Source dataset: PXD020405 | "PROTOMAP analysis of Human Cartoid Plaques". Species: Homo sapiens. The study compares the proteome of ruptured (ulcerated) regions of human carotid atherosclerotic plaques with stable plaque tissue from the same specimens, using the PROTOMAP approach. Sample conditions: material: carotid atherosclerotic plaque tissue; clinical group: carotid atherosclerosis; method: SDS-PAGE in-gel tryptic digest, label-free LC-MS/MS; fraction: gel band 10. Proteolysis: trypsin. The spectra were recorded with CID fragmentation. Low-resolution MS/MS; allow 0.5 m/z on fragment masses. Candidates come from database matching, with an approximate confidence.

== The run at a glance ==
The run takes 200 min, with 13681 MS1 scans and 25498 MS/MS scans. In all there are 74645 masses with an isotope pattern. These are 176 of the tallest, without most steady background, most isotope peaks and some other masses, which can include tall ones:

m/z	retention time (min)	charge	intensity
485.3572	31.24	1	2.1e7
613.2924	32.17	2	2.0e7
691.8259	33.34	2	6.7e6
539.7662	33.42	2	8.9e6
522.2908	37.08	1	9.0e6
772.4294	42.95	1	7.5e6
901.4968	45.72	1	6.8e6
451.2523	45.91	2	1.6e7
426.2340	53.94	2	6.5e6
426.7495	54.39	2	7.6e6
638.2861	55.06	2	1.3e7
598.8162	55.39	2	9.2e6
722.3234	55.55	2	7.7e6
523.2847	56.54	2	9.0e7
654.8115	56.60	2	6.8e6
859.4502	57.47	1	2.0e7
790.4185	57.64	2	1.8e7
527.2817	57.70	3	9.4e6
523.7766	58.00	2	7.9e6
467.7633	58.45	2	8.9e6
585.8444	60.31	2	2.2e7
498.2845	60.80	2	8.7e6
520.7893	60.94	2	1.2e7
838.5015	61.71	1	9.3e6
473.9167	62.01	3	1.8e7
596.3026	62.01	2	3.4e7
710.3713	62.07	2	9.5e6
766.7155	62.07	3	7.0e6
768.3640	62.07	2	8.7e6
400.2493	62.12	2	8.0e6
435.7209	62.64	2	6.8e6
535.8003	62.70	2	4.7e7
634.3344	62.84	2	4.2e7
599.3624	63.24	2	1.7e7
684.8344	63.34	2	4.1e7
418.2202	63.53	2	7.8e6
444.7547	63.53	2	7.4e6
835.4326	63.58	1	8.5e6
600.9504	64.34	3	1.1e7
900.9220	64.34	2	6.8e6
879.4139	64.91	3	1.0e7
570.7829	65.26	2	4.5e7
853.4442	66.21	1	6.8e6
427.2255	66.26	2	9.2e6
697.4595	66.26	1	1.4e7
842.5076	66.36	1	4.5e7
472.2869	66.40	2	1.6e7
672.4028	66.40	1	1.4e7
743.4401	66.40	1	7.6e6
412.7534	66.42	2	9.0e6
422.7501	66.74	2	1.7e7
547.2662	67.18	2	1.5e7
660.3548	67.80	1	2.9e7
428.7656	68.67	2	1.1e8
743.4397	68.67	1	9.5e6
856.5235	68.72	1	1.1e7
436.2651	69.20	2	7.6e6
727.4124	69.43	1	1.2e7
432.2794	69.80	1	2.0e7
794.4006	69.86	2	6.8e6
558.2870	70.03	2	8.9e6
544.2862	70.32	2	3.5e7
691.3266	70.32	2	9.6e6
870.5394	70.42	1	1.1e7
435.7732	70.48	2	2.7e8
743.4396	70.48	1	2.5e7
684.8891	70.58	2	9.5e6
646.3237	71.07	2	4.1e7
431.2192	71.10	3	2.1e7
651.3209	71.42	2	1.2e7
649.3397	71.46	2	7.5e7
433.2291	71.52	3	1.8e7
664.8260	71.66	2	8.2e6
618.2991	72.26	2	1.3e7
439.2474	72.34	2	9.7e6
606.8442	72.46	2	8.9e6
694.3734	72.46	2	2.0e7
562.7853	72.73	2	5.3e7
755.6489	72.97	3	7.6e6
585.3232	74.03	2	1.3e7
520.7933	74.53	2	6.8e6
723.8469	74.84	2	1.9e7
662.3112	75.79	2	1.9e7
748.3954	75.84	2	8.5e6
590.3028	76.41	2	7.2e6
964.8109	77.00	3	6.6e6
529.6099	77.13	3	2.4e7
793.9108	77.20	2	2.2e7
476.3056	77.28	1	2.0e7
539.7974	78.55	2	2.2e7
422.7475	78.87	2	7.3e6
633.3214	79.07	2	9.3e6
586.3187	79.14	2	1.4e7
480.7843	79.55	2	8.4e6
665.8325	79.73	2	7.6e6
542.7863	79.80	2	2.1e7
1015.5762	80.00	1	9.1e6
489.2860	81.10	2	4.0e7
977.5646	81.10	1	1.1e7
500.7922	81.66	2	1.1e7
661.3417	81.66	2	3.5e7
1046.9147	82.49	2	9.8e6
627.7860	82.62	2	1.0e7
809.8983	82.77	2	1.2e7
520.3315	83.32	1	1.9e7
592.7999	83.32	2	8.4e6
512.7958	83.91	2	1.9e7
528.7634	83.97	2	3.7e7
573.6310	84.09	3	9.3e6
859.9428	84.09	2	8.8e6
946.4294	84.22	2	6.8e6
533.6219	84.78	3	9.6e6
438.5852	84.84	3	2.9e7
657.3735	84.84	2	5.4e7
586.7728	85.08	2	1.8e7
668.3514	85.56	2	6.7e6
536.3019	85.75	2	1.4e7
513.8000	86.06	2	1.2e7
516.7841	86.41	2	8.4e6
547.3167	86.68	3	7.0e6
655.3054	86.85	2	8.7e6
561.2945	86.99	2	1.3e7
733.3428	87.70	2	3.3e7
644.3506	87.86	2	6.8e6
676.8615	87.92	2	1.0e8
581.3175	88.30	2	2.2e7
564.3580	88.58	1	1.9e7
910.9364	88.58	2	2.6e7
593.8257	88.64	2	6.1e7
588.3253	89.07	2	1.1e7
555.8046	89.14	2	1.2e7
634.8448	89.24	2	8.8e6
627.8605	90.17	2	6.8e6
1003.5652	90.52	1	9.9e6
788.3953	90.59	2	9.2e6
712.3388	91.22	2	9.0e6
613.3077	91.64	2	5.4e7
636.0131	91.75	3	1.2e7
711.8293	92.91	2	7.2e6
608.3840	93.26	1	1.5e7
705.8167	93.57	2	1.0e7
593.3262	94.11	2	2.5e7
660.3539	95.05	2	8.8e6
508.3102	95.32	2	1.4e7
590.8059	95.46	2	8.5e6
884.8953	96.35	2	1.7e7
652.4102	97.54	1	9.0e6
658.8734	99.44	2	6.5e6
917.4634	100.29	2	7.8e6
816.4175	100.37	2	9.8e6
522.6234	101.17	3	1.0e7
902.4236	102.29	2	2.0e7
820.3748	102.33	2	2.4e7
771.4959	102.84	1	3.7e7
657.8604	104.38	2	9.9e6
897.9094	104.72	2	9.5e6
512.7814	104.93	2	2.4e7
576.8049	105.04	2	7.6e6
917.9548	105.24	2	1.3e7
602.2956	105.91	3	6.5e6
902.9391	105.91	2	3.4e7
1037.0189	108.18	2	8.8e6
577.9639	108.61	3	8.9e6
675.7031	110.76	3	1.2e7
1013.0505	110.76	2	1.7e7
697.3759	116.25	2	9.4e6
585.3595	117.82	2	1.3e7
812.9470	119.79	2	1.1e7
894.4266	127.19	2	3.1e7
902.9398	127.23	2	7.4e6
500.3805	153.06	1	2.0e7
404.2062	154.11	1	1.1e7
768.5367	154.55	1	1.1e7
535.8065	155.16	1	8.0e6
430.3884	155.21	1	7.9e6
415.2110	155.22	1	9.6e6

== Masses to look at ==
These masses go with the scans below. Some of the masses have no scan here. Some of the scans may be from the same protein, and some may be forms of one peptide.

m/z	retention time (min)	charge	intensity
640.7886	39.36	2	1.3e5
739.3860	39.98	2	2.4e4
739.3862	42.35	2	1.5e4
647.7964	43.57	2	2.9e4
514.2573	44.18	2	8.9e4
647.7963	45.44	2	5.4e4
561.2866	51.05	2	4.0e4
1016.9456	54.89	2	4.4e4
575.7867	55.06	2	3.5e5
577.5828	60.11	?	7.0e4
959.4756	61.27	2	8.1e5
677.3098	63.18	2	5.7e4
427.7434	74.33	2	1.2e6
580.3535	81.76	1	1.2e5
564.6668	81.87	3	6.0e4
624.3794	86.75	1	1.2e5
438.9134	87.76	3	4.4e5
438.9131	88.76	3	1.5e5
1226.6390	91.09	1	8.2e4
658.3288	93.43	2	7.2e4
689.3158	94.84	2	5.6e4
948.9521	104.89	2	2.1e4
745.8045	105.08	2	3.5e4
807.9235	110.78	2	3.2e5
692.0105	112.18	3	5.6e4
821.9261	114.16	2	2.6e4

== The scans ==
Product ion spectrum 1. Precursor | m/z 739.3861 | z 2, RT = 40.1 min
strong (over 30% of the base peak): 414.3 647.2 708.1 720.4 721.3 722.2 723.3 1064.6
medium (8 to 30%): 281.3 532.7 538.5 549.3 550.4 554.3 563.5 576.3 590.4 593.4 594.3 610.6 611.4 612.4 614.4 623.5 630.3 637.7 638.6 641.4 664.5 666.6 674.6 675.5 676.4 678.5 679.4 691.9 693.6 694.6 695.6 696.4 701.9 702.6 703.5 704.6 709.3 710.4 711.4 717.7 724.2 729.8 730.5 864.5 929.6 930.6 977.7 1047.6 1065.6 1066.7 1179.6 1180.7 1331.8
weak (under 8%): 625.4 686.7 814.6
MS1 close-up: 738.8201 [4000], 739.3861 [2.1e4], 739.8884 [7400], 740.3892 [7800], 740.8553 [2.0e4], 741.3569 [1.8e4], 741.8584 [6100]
Possible identities:
- GKIN[+0.9840]SITVDNC[+57.0215]KK | 99%
Fragment assignments: 549.3 (y4), 664.5 (y5), 864.5 (y7), 977.7 (y8), 1064.6 (y9), 1179.6 (y10), 590.4 (y10²⁺), 647.2 (y11²⁺), 414.3 (b4), 614.4 (b6), 814.6 (b8), 929.6 (b9), 1331.8 (b12), 1047.6 (y9-NH3), 281.3 (b3-H2O), 730.5 (precursor-H2O²⁺), 550.4 (y4 M+1), 930.6 (b9 M+1), 1065.6 (y9 M+1), 1180.7 (y10 M+1)

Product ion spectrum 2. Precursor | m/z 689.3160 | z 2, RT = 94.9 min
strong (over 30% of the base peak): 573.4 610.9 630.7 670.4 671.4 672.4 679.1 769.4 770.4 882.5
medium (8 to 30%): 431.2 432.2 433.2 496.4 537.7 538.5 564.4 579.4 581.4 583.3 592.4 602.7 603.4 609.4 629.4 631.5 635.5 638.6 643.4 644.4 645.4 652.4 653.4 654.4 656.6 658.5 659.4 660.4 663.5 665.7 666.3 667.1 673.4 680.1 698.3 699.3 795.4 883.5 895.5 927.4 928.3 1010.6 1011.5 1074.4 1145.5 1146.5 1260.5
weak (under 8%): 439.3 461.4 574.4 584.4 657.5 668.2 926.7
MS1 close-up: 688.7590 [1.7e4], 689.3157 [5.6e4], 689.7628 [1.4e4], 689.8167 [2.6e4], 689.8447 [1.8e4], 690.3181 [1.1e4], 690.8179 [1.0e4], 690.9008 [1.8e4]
Possible identities:
- YGFQIADC[+71.0371]AYR | 70%
Fragment assignments: 583.3 (y4), 698.3 (y5), 769.4 (y6), 882.5 (y7), 1010.6 (y8), 579.4 (y9²⁺), 496.4 (b4), 609.4 (b5), 795.4 (b7), 592.4 (b5-NH3), 581.4 (a5), 652.4 (a6), 584.4 (y4 M+1), 699.3 (y5 M+1), 770.4 (y6 M+1), 883.5 (y7 M+1), 1011.5 (y8 M+1)

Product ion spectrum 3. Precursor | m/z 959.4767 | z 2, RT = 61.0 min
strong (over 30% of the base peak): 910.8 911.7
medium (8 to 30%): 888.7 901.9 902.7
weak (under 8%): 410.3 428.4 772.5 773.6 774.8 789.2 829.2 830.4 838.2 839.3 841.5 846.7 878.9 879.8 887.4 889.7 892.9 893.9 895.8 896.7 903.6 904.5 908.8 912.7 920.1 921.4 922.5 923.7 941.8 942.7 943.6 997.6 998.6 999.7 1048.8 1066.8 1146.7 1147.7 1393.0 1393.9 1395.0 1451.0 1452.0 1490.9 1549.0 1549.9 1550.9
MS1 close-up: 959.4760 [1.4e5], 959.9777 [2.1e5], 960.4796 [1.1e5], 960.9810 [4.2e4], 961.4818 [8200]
Possible identities:
- SGPKPFSAPKPQTS[+79.9663]PSPK | 70%
- SGPKPFSAPKPQTSPS[+79.9663]PK | 10%
- SGPKPFSAPKPQT[+79.9663]SPSPK | 5%
Localization is not certain.
Fragment assignments for the first candidate: 921.4 (y8), 1146.7 (y10), 1549.0 (y14), 772.5 (b8), 997.6 (b10), 1048.8 (y10-H3PO4), 1393.0 (b14-H3PO4), 789.2 (b16-H3PO4²⁺), 910.8 (precursor-H3PO4²⁺), 773.6 (b8 M+1), 922.5 (y8 M+1), 998.6 (b10 M+1), 1147.7 (y10 M+1), 1393.9 (b14-H3PO4 M+1), 1549.9 (y14 M+1)

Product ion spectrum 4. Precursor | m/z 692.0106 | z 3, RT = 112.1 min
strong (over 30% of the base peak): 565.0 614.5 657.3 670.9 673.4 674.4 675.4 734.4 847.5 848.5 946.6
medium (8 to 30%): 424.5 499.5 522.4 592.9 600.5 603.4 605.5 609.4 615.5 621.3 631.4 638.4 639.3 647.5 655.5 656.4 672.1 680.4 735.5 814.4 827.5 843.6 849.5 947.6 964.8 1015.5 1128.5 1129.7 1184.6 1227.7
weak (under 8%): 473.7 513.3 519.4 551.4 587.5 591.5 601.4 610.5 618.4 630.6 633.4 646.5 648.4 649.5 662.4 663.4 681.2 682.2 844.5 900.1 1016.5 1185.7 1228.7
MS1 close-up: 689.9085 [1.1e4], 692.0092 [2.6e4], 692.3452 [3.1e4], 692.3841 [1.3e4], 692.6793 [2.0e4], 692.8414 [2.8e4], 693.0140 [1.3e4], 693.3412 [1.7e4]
Possible identities:
- VENQEN[+0.9840]VSNLVIEDTELK | 45%
- VEN[+0.9840]QENVSNLVIEDTELK | 40%
- VENQ[+0.9840]ENVSNLVIEDTELK | 10%
Localization is not certain.
Fragment assignments for the first candidate: 605.5 (y5), 734.4 (y6), 847.5 (y7), 424.5 (y7²⁺), 946.6 (y8), 680.4 (y12²⁺), 814.4 (b7), 1015.5 (b9), 1128.5 (b10), 565.0 (b10²⁺), 1227.7 (b11), 614.5 (b11²⁺), 670.9 (b12²⁺), 843.6 (b15²⁺), 964.8 (b17²⁺), 499.5 (b9-H2O²⁺), 848.5 (y7 M+1), 947.6 (y8 M+1), 1016.5 (b9 M+1), 1129.7 (b10 M+1), 1228.7 (b11 M+1)

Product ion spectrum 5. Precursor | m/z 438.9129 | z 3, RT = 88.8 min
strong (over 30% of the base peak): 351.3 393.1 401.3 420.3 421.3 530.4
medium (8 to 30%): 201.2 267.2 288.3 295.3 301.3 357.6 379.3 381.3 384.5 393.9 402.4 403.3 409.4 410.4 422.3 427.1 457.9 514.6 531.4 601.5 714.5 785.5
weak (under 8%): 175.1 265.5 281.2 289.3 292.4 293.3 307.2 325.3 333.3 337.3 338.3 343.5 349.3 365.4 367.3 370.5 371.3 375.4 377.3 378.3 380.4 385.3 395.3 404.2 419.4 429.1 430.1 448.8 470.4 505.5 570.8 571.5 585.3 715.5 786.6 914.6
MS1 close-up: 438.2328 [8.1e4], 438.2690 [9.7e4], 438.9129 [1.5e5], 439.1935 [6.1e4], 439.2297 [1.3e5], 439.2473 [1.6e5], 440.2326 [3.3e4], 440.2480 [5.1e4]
Possible identities:
- TIEKEISPEIR | 65%
- LSLSLSPSPQTGK | 5%
The evidence is split between these peptides.
Fragment assignments for the first candidate: 175.1 (y1), 288.3 (y2), 401.3 (b7²⁺), 301.3 (y5²⁺ or b5²⁺), 514.6 (y4 or b9²⁺), 601.5 (y5 or b5), 714.5 (b6 or y6)

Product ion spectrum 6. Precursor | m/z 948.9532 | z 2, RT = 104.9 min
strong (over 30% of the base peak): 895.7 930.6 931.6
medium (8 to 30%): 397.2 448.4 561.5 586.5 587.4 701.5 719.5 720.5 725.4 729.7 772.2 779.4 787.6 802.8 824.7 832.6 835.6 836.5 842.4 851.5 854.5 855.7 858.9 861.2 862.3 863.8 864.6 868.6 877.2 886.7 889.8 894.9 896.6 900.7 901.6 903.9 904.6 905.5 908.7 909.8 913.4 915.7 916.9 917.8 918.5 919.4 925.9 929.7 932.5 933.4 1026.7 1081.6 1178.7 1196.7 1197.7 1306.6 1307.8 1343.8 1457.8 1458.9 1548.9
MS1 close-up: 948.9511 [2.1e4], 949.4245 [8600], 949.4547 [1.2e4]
Possible identities:
- LNLVNM[+15.9949]N[+0.9840]NIENYVDSK | 80%
- LNLVNM[+15.9949]NN[+0.9840]IENYVDSK | 15%
Localization is not certain.
Fragment assignments for the first candidate: 448.4 (y4), 725.4 (y6), 854.5 (y7), 1081.6 (y9), 1196.7 (y10), 1343.8 (y11), 1457.8 (y12), 729.7 (y12²⁺), 835.6 (y14²⁺), 701.5 (b6), 930.6 (b8), 1548.9 (b13), 1178.7 (y10-H2O), 1026.7 (b9-NH3), 1197.7 (y10 M+1)

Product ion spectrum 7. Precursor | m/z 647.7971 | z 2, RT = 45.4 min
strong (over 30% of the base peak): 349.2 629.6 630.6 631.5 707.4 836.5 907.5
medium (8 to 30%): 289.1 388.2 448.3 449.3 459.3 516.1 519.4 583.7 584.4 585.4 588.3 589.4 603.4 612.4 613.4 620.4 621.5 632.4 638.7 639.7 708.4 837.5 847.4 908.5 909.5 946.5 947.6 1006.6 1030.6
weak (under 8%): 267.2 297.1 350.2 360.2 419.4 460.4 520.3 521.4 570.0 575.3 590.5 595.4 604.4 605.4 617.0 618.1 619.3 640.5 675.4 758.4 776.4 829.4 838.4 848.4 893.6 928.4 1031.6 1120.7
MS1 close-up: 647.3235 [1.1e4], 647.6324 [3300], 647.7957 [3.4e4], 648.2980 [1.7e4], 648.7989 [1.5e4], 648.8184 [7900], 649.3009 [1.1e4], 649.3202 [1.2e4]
Possible identities:
- AGC[+57.0215]VAESTAVC[+71.0371]R | 90%
Fragment assignments: 349.2 (y2), 448.3 (y3), 519.4 (y4), 620.4 (y5), 707.4 (y6), 836.5 (y7), 907.5 (y8), 1006.6 (y9), 612.4 (y11²⁺), 289.1 (b3), 388.2 (b4), 459.3 (b5), 588.3 (b6), 675.4 (b7), 776.4 (b8), 847.4 (b9), 946.5 (b10), 758.4 (b8-H2O), 829.4 (b9-H2O), 928.4 (b10-H2O), 360.2 (a4), 603.4 (y5-NH3 or y11-H2O²⁺), 350.2 (y2 M+1), 449.3 (y3 M+1), 460.4 (b5 M+1), 520.3 (y4 M+1), 621.5 (y5 M+1), 708.4 (y6 M+1), 837.5 (y7 M+1), 848.4 (b9 M+1), 908.5 (y8 M+1), 947.6 (b10 M+1)

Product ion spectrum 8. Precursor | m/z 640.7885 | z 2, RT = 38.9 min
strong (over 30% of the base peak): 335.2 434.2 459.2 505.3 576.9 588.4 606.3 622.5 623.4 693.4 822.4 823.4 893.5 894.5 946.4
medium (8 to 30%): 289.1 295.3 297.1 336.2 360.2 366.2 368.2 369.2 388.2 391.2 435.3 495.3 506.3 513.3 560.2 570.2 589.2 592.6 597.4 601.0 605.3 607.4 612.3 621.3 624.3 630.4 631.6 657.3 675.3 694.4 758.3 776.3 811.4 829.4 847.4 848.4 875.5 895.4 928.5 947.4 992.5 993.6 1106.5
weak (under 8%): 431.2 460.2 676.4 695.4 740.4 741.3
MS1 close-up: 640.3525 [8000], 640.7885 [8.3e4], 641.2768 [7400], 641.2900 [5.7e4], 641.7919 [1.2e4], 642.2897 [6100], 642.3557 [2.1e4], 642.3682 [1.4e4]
Relative to scan 7, the neutral mass is about 14.02 Da lighter. Shared peaks include that scan's b3, b4, b5, b6, b7, b8, b9 and b10. Shifted by that mass: that scan's y2 to 335.2, y3 to 434.2, y4 to 505.3, y5 to 606.3, y6 to 693.4.
Possible identities:
- AGC[+57.0215]VAESTAVC[+57.0215]R | 99%
Fragment assignments: 335.2 (y2), 434.2 (y3), 505.3 (y4), 606.3 (y5), 693.4 (y6), 822.4 (y7), 893.5 (y8), 992.5 (y9), 576.9 (y10²⁺), 605.3 (y11²⁺), 289.1 (b3), 388.2 (b4), 459.2 (b5), 588.4 (b6), 675.3 (b7), 776.3 (b8), 847.4 (b9), 946.4 (b10), 1106.5 (b11), 570.2 (b6-H2O), 657.3 (b7-H2O), 758.3 (b8-H2O), 829.4 (b9-H2O), 928.5 (b10-H2O), 360.2 (a4), 431.2 (a5), 435.3 (y3 M+1), 460.2 (b5 M+1), 506.3 (y4 M+1), 607.4 (y5 M+1), 694.4 (y6 M+1), 823.4 (y7 M+1), 848.4 (b9 M+1), 894.5 (y8 M+1), 947.4 (b10 M+1), 993.6 (y9 M+1)

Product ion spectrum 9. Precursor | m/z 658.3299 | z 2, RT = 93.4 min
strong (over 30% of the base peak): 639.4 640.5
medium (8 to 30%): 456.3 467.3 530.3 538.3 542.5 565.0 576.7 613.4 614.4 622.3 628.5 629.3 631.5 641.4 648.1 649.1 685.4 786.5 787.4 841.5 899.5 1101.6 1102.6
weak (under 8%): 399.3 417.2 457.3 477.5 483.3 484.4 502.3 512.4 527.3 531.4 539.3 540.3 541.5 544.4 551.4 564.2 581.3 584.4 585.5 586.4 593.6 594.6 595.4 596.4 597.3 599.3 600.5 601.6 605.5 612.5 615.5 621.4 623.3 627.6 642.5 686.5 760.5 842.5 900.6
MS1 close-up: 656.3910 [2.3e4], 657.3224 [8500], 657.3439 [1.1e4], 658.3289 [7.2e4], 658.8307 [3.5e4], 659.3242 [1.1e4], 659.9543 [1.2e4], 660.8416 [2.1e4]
Possible identities:
- LTSDLTFAYER | 99%
Fragment assignments: 467.3 (y3), 538.3 (y4), 685.4 (y5), 786.5 (y6), 899.5 (y7), 1101.6 (y9), 417.2 (b4), 530.3 (b5), 631.5 (b6), 542.5 (y9-H2O²⁺), 399.3 (b4-H2O), 512.4 (b5-H2O), 613.4 (b6-H2O), 760.5 (b7-H2O), 531.4 (b5 M+1), 539.3 (y4 M+1), 614.4 (b6-H2O M+1), 686.5 (y5 M+1), 787.4 (y6 M+1), 900.6 (y7 M+1), 1102.6 (y9 M+1)

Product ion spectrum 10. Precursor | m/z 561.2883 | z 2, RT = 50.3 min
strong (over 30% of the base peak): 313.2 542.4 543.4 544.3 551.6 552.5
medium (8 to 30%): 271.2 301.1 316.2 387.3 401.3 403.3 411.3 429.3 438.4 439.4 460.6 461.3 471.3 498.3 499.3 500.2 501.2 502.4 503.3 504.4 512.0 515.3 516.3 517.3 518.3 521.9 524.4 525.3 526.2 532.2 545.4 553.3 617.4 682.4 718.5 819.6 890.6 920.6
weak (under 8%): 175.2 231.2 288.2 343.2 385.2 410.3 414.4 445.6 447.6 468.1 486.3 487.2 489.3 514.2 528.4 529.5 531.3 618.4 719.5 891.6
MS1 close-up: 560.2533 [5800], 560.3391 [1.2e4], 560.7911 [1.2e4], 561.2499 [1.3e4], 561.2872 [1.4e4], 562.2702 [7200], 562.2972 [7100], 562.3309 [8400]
Possible identities:
- SITSRC[+71.0371]DLR | 40%
- VMATTGGTNLR at M+1 | 25%
The evidence is split between these peptides.
Fragment assignments for the first candidate: 175.2 (y1), 288.2 (y2), 403.3 (y3), 461.3 (y7²⁺), 271.2 (y2-NH3), 385.2 (y3-H2O), 528.4 (b5-NH3)

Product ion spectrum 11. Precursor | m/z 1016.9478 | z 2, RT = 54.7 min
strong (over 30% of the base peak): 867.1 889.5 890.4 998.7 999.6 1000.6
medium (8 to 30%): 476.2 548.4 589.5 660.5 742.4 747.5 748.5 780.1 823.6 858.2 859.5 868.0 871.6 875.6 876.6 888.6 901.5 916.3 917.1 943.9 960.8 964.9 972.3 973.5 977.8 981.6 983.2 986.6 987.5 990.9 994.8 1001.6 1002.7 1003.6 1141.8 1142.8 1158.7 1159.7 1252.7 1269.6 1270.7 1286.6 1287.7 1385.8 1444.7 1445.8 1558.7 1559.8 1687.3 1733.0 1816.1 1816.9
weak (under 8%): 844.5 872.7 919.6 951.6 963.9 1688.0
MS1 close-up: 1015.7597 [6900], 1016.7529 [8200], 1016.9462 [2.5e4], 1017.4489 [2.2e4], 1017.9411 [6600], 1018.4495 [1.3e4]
Possible identities:
- NSVSSC[+71.0371]DQEHQSALEEAK | 75%
Fragment assignments: 476.2 (y4), 589.5 (y5), 660.5 (y6), 747.5 (y7), 875.6 (y8), 1141.8 (y10), 1269.6 (y11), 1558.7 (y13), 780.1 (y13²⁺), 823.6 (y14²⁺), 867.1 (y15²⁺), 1286.6 (b11), 1444.7 (b13), 1252.7 (y11-NH3), 1142.8 (y10 M+1), 1270.7 (y11 M+1), 1287.7 (b11 M+1), 1445.8 (b13 M+1), 1559.8 (y13 M+1)

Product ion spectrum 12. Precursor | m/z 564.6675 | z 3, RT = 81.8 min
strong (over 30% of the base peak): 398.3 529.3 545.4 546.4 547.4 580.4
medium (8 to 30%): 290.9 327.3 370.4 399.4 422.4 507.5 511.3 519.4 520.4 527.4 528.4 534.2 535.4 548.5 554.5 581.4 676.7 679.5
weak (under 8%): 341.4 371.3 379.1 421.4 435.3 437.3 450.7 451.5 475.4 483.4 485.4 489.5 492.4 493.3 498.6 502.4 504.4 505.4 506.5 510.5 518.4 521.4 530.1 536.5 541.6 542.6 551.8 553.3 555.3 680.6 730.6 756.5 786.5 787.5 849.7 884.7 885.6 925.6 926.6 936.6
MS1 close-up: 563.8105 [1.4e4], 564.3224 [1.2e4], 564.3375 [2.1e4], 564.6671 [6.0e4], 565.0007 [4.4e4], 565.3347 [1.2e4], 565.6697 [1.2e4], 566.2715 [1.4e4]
Possible identities:
- KKPMSLASGLVPAAPPK | 99%
Fragment assignments: 341.4 (y3), 483.4 (y5), 580.4 (y6), 290.9 (y6²⁺), 679.5 (y7), 849.7 (y9), 936.6 (y10), 504.4 (y11²⁺), 485.4 (b4), 756.5 (b7), 422.4 (b8²⁺), 507.5 (b10²⁺), 676.7 (b14²⁺), 581.4 (y6 M+1), 680.6 (y7 M+1)

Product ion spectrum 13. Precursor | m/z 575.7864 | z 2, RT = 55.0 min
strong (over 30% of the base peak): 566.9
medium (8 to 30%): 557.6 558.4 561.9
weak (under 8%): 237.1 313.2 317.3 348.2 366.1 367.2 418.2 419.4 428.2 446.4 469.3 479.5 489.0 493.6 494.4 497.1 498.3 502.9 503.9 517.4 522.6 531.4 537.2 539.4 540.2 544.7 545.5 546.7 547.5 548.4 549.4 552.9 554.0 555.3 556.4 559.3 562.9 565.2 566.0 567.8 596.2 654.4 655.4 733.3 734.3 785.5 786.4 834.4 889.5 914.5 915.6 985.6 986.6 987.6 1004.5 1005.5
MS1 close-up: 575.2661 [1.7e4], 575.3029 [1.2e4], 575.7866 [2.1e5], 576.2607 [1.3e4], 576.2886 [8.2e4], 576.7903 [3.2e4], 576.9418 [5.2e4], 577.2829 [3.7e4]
Possible identities:
- [+27.9949]-HAEMVHTGLK | 90%
Fragment assignments: 418.2 (y4), 555.3 (y5), 654.4 (y6), 785.5 (y7), 914.5 (y8), 985.6 (y9), 237.1 (b2), 366.1 (b3), 497.1 (b4), 596.2 (b5), 733.3 (b6), 1004.5 (b9), 566.9 (precursor-H2O²⁺), 367.2 (b3 M+1), 419.4 (y4 M+1), 498.3 (b4 M+1), 655.4 (y6 M+1), 734.3 (b6 M+1), 915.6 (y8 M+1), 986.6 (y9 M+1), 1005.5 (b9 M+1)

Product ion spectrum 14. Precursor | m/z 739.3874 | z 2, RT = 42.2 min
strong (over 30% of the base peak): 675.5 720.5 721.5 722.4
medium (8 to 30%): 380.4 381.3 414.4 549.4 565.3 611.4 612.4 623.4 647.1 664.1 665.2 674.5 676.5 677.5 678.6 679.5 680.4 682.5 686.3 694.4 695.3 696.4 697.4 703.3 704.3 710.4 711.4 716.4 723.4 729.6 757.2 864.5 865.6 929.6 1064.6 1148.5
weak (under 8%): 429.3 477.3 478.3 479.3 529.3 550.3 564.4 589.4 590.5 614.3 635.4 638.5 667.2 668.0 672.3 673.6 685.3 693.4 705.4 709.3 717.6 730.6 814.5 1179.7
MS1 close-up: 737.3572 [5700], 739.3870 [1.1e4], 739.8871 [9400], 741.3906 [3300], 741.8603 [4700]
The same precursor as scan 1, but 2 min later. Shared peaks include that scan's b8, b9, y4, y7, y9, y10, y10²⁺ and y11²⁺.
Possible identities:
- GKIN[+0.9840]SITVDNC[+57.0215]KK | 80%
Fragment assignments: 549.4 (y4), 864.5 (y7), 1064.6 (y9), 1179.7 (y10), 590.5 (y10²⁺), 647.1 (y11²⁺), 414.4 (b4), 614.3 (b6), 814.5 (b8), 929.6 (b9), 697.4 (b7-H2O), 550.3 (y4 M+1), 865.6 (y7 M+1)

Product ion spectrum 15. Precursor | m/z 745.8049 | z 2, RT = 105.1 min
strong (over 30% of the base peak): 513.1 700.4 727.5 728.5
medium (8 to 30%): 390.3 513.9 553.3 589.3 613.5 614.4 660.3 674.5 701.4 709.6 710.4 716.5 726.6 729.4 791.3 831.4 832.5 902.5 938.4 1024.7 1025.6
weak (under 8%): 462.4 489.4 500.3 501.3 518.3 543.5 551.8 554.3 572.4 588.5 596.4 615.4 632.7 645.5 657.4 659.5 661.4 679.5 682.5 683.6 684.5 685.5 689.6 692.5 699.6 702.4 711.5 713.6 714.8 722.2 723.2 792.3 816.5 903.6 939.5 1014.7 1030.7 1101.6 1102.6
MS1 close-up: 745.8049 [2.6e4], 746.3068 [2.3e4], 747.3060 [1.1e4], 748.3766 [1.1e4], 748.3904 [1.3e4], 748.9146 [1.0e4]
Possible identities:
- [+27.9949]-EMNDAAMFYTNR | 85%
Fragment assignments: 390.3 (y3), 553.3 (y4), 700.4 (y5), 831.4 (y6), 902.5 (y7), 518.3 (b4), 589.3 (b5), 660.3 (b6), 791.3 (b7), 938.4 (b8), 500.3 (b4-H2O), 554.3 (y4 M+1), 661.4 (b6 M+1), 701.4 (y5 M+1), 792.3 (b7 M+1), 832.5 (y6 M+1), 903.6 (y7 M+1), 939.5 (b8 M+1)

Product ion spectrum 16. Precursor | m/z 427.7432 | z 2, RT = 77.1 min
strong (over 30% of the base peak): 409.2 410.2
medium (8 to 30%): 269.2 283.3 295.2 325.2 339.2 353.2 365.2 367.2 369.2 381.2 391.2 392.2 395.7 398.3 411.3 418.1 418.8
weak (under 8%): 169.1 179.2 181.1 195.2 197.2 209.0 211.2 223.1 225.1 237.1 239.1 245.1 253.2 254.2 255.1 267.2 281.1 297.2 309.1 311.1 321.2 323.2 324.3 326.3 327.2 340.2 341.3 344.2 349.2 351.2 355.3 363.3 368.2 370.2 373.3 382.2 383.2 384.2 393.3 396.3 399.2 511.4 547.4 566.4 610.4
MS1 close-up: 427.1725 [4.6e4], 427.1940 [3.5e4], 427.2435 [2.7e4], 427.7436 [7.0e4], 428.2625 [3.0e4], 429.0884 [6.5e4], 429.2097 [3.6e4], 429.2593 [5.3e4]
Possible identities: unknown

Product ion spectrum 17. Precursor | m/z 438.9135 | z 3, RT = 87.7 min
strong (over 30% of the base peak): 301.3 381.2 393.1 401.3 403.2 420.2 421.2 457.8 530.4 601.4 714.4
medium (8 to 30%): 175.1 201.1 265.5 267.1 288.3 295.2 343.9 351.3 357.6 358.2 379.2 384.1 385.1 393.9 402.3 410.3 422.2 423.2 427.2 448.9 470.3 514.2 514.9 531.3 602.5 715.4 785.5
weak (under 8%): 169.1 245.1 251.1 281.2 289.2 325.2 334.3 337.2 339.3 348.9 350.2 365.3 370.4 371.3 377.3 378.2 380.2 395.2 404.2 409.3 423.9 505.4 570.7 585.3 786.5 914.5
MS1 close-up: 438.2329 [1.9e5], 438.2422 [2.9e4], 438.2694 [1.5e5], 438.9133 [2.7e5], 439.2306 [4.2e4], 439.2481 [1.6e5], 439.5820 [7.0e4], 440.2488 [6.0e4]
Possible identities:
- TIEKEISPEIR | 70%
- LSLSLSPSPQTGK | 10%
The evidence is split between these peptides.
Fragment assignments for the first candidate: 175.1 (y1), 288.3 (y2), 401.3 (b7²⁺), 505.4 (b9-H2O²⁺), 301.3 (y5²⁺ or b5²⁺), 357.6 (y6²⁺ or b6²⁺), 514.2 (b9²⁺ or y4), 601.4 (y5 or b5), 714.4 (y6 or b6)

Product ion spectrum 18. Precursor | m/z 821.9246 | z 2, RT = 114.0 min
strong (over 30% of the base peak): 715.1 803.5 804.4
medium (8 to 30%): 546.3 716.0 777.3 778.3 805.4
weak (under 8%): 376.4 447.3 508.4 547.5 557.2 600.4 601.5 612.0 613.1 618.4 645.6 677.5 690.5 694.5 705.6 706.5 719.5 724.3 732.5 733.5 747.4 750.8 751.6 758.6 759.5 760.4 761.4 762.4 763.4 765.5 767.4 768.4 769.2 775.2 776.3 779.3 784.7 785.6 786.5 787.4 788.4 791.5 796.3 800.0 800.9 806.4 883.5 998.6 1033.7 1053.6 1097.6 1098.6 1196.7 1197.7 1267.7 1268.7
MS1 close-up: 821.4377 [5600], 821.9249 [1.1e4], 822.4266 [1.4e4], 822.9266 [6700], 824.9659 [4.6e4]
Possible identities: no reliable match

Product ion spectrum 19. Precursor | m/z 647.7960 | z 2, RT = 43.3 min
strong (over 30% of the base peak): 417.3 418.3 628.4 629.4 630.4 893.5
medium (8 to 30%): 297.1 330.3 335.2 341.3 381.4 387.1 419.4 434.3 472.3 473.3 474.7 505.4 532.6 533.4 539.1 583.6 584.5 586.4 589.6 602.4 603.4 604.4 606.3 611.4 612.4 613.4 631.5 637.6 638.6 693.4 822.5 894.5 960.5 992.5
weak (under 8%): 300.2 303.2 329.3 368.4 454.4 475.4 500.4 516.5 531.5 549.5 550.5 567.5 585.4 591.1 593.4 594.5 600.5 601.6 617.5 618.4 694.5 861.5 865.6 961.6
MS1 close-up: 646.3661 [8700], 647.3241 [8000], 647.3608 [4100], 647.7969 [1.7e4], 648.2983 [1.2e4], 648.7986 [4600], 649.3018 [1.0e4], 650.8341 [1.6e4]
Compared with scan 8, the neutral mass is about 14.02 Da heavier. Recurring here: that scan's y2, y3, y4, y5, y6, y7, y8 and y9. Moved by the same mass: scan 8's b3 to 303.2, b5 to 473.3, b6 to 602.4, b9 to 861.5, b10 to 960.5.
Possible identities:
- AGC[+71.0371]VAESTAVC[+57.0215]R | 90%
Fragment assignments: 335.2 (y2), 434.3 (y3), 505.4 (y4), 606.3 (y5), 693.4 (y6), 822.5 (y7), 893.5 (y8), 992.5 (y9), 303.2 (b3), 473.3 (b5), 602.4 (b6), 861.5 (b9), 960.5 (b10), 417.3 (y3-NH3), 694.5 (y6 M+1), 894.5 (y8 M+1), 961.6 (b10 M+1)

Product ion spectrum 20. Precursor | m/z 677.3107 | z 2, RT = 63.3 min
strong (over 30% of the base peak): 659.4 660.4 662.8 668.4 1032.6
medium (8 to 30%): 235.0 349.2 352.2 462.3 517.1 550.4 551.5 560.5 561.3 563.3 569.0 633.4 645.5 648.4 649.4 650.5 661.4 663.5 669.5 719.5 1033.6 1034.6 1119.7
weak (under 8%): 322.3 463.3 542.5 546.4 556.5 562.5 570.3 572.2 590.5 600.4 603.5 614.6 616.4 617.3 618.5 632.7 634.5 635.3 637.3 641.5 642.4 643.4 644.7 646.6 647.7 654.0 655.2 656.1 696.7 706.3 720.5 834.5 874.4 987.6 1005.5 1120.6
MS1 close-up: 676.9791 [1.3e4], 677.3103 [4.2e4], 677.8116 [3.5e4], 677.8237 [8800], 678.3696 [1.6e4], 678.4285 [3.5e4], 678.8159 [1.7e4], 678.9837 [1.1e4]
Possible identities:
- M[+15.9949]SSPTDASVIC[+71.0371]R | 75%
Fragment assignments: 349.2 (y2), 462.3 (y3), 561.3 (y4), 648.4 (y5), 719.5 (y6), 834.5 (y7), 1032.6 (y9), 517.1 (y9²⁺), 1119.7 (y10), 560.5 (y10²⁺), 235.0 (b2), 322.3 (b3), 635.3 (b6), 706.3 (b7), 1005.5 (b10), 551.5 (y10-H2O²⁺), 617.3 (b6-H2O), 874.4 (b9-H2O), 987.6 (b10-H2O), 668.4 (precursor-H2O²⁺), 463.3 (y3 M+1), 649.4 (y5 M+1), 720.5 (y6 M+1), 1033.6 (y9 M+1), 1120.6 (y10 M+1)

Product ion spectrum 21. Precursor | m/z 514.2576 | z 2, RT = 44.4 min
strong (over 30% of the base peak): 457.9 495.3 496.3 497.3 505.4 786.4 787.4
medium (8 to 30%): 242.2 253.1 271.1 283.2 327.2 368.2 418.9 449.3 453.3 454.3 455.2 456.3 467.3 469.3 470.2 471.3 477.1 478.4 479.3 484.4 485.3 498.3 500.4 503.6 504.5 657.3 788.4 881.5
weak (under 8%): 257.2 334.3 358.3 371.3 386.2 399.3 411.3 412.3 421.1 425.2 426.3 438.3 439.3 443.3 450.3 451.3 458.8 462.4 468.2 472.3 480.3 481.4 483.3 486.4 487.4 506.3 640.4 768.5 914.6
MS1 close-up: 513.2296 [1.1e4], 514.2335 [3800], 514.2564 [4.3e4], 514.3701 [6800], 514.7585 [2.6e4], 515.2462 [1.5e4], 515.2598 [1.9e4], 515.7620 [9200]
Possible identities:
- QLESFYIQ | 90%
Fragment assignments: 657.3 (y5), 786.4 (y6), 242.2 (b2), 371.3 (b3), 881.5 (b7), 640.4 (y5-NH3), 505.4 (precursor-H2O²⁺), 787.4 (y6 M+1)

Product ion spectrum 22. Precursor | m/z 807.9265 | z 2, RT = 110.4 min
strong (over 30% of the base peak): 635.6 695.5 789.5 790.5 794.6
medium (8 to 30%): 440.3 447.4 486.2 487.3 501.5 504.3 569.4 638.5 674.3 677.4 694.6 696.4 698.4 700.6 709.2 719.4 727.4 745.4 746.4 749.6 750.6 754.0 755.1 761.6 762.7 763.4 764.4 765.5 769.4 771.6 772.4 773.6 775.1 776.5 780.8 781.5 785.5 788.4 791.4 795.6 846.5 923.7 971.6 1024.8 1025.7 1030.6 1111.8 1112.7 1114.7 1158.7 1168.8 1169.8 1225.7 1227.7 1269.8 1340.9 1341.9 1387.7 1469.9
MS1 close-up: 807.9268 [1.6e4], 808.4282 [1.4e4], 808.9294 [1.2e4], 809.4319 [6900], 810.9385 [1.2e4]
Possible identities:
- [+27.9949]-VAFTGSTEVGHLIQK | 85%
Fragment assignments: 501.5 (y4), 638.5 (y5), 695.5 (y6), 794.6 (y7), 923.7 (y8), 1024.8 (y9), 1111.8 (y10), 1168.8 (y11), 1269.8 (y12), 635.6 (y12²⁺), 709.2 (y13²⁺), 447.4 (b4), 504.3 (b5), 1114.7 (b11), 1227.7 (b12), 1340.9 (b13), 1469.9 (y14-H2O), 696.4 (y6 M+1), 1025.7 (y9 M+1), 1169.8 (y11 M+1), 1341.9 (b13 M+1)

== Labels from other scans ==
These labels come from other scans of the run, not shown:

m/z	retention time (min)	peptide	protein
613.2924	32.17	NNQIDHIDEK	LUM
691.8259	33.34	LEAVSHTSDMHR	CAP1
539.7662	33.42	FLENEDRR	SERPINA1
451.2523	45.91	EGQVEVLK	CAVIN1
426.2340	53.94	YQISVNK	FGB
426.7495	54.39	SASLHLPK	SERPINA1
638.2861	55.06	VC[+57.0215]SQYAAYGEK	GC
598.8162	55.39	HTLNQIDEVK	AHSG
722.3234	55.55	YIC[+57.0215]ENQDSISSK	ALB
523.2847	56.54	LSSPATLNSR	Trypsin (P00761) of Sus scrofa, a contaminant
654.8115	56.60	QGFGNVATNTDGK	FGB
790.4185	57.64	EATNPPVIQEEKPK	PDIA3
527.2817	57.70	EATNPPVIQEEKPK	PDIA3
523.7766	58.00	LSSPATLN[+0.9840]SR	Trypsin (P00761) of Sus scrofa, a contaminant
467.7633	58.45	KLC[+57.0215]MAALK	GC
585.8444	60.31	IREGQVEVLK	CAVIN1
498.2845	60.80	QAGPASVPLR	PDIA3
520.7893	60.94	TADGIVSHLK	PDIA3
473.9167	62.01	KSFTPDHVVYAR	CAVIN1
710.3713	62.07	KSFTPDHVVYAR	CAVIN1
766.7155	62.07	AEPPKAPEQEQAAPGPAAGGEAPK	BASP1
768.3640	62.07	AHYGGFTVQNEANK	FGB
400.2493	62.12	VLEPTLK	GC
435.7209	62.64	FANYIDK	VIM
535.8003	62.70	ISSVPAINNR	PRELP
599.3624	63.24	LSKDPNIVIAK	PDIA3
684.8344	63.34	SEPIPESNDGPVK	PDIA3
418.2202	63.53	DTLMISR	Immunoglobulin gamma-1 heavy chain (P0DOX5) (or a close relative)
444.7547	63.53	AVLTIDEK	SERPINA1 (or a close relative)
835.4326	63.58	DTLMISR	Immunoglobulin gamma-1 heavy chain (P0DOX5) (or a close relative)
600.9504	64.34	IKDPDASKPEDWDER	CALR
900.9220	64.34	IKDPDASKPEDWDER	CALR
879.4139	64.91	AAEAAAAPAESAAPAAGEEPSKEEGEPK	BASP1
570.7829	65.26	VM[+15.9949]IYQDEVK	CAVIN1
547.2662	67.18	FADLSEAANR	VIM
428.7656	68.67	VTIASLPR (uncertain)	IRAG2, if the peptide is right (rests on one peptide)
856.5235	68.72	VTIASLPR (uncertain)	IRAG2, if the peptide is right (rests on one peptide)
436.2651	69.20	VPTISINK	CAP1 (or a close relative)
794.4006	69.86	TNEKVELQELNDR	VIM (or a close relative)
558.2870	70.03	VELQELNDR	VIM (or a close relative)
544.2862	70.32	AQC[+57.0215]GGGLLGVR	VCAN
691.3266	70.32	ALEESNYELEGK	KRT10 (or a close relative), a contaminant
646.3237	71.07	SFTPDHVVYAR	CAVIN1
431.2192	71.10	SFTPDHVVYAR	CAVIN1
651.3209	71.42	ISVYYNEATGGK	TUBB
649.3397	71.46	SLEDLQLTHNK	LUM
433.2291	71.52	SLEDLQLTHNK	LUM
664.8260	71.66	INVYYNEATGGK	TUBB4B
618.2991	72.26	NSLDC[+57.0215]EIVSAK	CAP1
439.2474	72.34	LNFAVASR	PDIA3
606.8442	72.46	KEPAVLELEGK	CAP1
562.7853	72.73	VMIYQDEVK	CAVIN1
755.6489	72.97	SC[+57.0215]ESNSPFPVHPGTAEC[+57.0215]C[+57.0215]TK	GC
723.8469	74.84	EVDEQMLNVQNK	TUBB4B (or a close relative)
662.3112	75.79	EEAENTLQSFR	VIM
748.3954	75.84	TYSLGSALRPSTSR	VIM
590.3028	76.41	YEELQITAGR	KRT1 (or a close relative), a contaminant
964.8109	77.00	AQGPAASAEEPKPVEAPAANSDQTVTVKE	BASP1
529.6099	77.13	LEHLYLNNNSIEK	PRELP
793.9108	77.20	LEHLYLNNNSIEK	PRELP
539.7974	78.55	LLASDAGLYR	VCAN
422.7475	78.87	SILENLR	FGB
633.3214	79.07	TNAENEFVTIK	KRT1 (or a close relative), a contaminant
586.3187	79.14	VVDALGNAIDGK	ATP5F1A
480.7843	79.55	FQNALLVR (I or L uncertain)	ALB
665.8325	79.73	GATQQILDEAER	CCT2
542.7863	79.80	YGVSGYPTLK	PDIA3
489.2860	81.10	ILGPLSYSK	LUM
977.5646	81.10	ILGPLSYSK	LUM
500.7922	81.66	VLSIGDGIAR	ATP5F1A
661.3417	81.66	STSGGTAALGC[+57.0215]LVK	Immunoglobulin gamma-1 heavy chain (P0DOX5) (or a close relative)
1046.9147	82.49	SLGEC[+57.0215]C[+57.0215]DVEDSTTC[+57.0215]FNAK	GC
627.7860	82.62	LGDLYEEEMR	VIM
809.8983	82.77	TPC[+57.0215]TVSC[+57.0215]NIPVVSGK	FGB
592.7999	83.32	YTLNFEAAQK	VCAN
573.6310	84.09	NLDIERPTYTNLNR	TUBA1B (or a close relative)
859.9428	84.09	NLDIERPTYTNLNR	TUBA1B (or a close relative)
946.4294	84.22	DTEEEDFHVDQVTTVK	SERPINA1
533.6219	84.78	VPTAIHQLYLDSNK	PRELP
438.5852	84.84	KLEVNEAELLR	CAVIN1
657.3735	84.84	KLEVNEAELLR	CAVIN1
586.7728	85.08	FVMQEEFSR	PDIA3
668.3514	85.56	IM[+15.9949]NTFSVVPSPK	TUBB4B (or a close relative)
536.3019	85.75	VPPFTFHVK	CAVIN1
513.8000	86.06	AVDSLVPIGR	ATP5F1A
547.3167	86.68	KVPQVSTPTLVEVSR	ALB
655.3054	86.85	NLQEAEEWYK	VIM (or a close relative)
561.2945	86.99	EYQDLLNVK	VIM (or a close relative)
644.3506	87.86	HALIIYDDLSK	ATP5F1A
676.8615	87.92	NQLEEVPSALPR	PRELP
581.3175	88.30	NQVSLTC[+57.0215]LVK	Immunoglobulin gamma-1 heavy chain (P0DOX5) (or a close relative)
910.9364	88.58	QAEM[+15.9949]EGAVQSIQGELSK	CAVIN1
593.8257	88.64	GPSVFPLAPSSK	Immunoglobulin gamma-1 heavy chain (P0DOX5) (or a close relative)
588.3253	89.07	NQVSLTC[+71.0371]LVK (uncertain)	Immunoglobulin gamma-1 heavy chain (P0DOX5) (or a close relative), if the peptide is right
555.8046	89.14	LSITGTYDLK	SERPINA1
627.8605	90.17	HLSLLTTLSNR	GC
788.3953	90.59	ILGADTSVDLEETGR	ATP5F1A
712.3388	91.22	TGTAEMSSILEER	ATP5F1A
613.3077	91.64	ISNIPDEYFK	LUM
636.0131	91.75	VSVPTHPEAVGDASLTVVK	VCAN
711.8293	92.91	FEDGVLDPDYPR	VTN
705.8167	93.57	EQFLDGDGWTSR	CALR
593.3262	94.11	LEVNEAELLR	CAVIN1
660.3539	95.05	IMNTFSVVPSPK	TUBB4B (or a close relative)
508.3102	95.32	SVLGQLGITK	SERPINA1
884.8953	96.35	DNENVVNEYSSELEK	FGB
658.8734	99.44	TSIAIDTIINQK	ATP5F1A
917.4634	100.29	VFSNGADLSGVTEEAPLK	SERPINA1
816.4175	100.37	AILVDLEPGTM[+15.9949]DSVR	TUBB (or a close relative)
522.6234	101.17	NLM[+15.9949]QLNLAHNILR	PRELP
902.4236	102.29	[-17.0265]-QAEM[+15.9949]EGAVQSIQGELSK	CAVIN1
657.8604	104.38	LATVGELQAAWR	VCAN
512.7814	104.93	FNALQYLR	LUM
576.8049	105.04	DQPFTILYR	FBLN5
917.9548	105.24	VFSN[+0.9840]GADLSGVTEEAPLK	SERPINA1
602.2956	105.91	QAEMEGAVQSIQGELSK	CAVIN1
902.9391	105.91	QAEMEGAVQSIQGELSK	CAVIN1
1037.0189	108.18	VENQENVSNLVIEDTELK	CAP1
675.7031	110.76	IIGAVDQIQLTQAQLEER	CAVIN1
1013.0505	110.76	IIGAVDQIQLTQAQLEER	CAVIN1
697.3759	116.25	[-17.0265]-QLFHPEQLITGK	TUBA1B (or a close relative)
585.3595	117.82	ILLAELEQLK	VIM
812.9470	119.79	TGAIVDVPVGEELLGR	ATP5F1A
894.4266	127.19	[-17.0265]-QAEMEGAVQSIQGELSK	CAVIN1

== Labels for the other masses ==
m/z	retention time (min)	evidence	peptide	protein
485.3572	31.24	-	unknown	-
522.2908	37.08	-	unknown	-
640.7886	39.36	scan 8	AGC[+57.0215]VAESTAVC[+57.0215]R	FCGBP
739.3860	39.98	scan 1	GKIN[+0.9840]SITVDNC[+57.0215]KK	CAP1
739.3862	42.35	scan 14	GKIN[+0.9840]SITVDNC[+57.0215]KK (uncertain)	CAP1, if the peptide is right
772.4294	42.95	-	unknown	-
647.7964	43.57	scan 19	AGC[+71.0371]VAESTAVC[+57.0215]R	FCGBP
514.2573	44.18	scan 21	QLESFYIQ	HEXA
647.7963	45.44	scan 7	AGC[+57.0215]VAESTAVC[+71.0371]R	FCGBP
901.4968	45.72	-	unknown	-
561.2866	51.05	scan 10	SITSRC[+71.0371]DLR (only a guess)	ITGB5, if the peptide is right
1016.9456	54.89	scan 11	NSVSSC[+71.0371]DQEHQSALEEAK (uncertain)	SMOC2, if the peptide is right
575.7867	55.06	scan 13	[+27.9949]-HAEMVHTGLK	CAP1
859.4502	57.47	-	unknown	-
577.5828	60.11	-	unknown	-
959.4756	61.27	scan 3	SGPKPFSAPKPQTS[+79.9663]PSPK (site uncertain)	CAP1
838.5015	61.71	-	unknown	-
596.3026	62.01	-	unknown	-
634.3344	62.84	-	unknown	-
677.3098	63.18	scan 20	M[+15.9949]SSPTDASVIC[+71.0371]R (uncertain)	SUSD2, if the peptide is right
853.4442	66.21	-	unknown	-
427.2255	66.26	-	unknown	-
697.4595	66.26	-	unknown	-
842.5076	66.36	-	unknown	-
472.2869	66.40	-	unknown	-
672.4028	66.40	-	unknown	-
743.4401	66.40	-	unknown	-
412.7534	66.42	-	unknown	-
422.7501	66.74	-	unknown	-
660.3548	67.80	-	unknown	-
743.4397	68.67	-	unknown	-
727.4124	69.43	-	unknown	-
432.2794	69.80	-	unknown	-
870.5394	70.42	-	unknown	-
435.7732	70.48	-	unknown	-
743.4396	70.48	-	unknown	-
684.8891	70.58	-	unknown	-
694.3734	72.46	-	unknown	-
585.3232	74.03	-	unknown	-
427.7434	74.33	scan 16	unknown	-
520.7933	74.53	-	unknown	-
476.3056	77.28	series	probably an ethoxylated polymer, one of a series with steps of C2H4O	-
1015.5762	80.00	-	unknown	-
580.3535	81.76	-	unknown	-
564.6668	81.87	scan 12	KKPMSLASGLVPAAPPK	MAP4
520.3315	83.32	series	probably an ethoxylated polymer, one of a series with steps of C2H4O	-
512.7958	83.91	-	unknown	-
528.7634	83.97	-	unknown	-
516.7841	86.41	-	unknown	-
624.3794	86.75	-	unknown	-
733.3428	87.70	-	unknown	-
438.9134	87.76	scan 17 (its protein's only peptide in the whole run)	TIEKEISPEIR (uncertain)	EFCAB13, if the peptide is right (rests on one peptide)
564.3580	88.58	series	probably an ethoxylated polymer, one of a series with steps of C2H4O	-
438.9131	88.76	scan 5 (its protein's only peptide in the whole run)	TIEKEISPEIR (uncertain)	EFCAB13, if the peptide is right (rests on one peptide)
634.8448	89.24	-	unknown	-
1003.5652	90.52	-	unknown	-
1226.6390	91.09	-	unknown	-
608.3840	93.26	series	probably an ethoxylated polymer, one of a series with steps of C2H4O	-
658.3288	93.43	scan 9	LTSDLTFAYER	HEXA
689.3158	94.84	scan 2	YGFQIADC[+71.0371]AYR (uncertain)	ISLR, if the peptide is right
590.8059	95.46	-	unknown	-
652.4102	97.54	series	probably an ethoxylated polymer, one of a series with steps of C2H4O	-
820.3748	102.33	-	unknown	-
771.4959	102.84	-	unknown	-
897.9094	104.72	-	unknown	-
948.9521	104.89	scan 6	LNLVNM[+15.9949]N[+0.9840]NIENYVDSK (site uncertain)	FGL2
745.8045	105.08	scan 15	[+27.9949]-EMNDAAMFYTNR	CAP1
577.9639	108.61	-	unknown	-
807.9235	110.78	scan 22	[+27.9949]-VAFTGSTEVGHLIQK	ALDH1B1
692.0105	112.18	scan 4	VENQEN[+0.9840]VSNLVIEDTELK (site uncertain)	CAP1
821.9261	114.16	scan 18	unknown	-
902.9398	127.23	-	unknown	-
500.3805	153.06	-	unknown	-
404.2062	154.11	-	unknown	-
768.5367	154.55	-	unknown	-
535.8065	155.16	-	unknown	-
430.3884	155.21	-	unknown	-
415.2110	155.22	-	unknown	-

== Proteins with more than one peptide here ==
- Scans 1, 3, 4, 13 and 15: 5 peptides of Adenylyl cyclase-associated protein 1 (CAP1, Q01518). These scans cover residues 72-81, 156-167, 295-312, 331-348 and 365-377 of its 475 residues. Scan 14 may belong here too.
- Scans 9 and 21: 2 peptides of Beta-hexosaminidase subunit alpha (HEXA, P06865). These scans cover residues 350-357 and 489-499 of its 529 residues.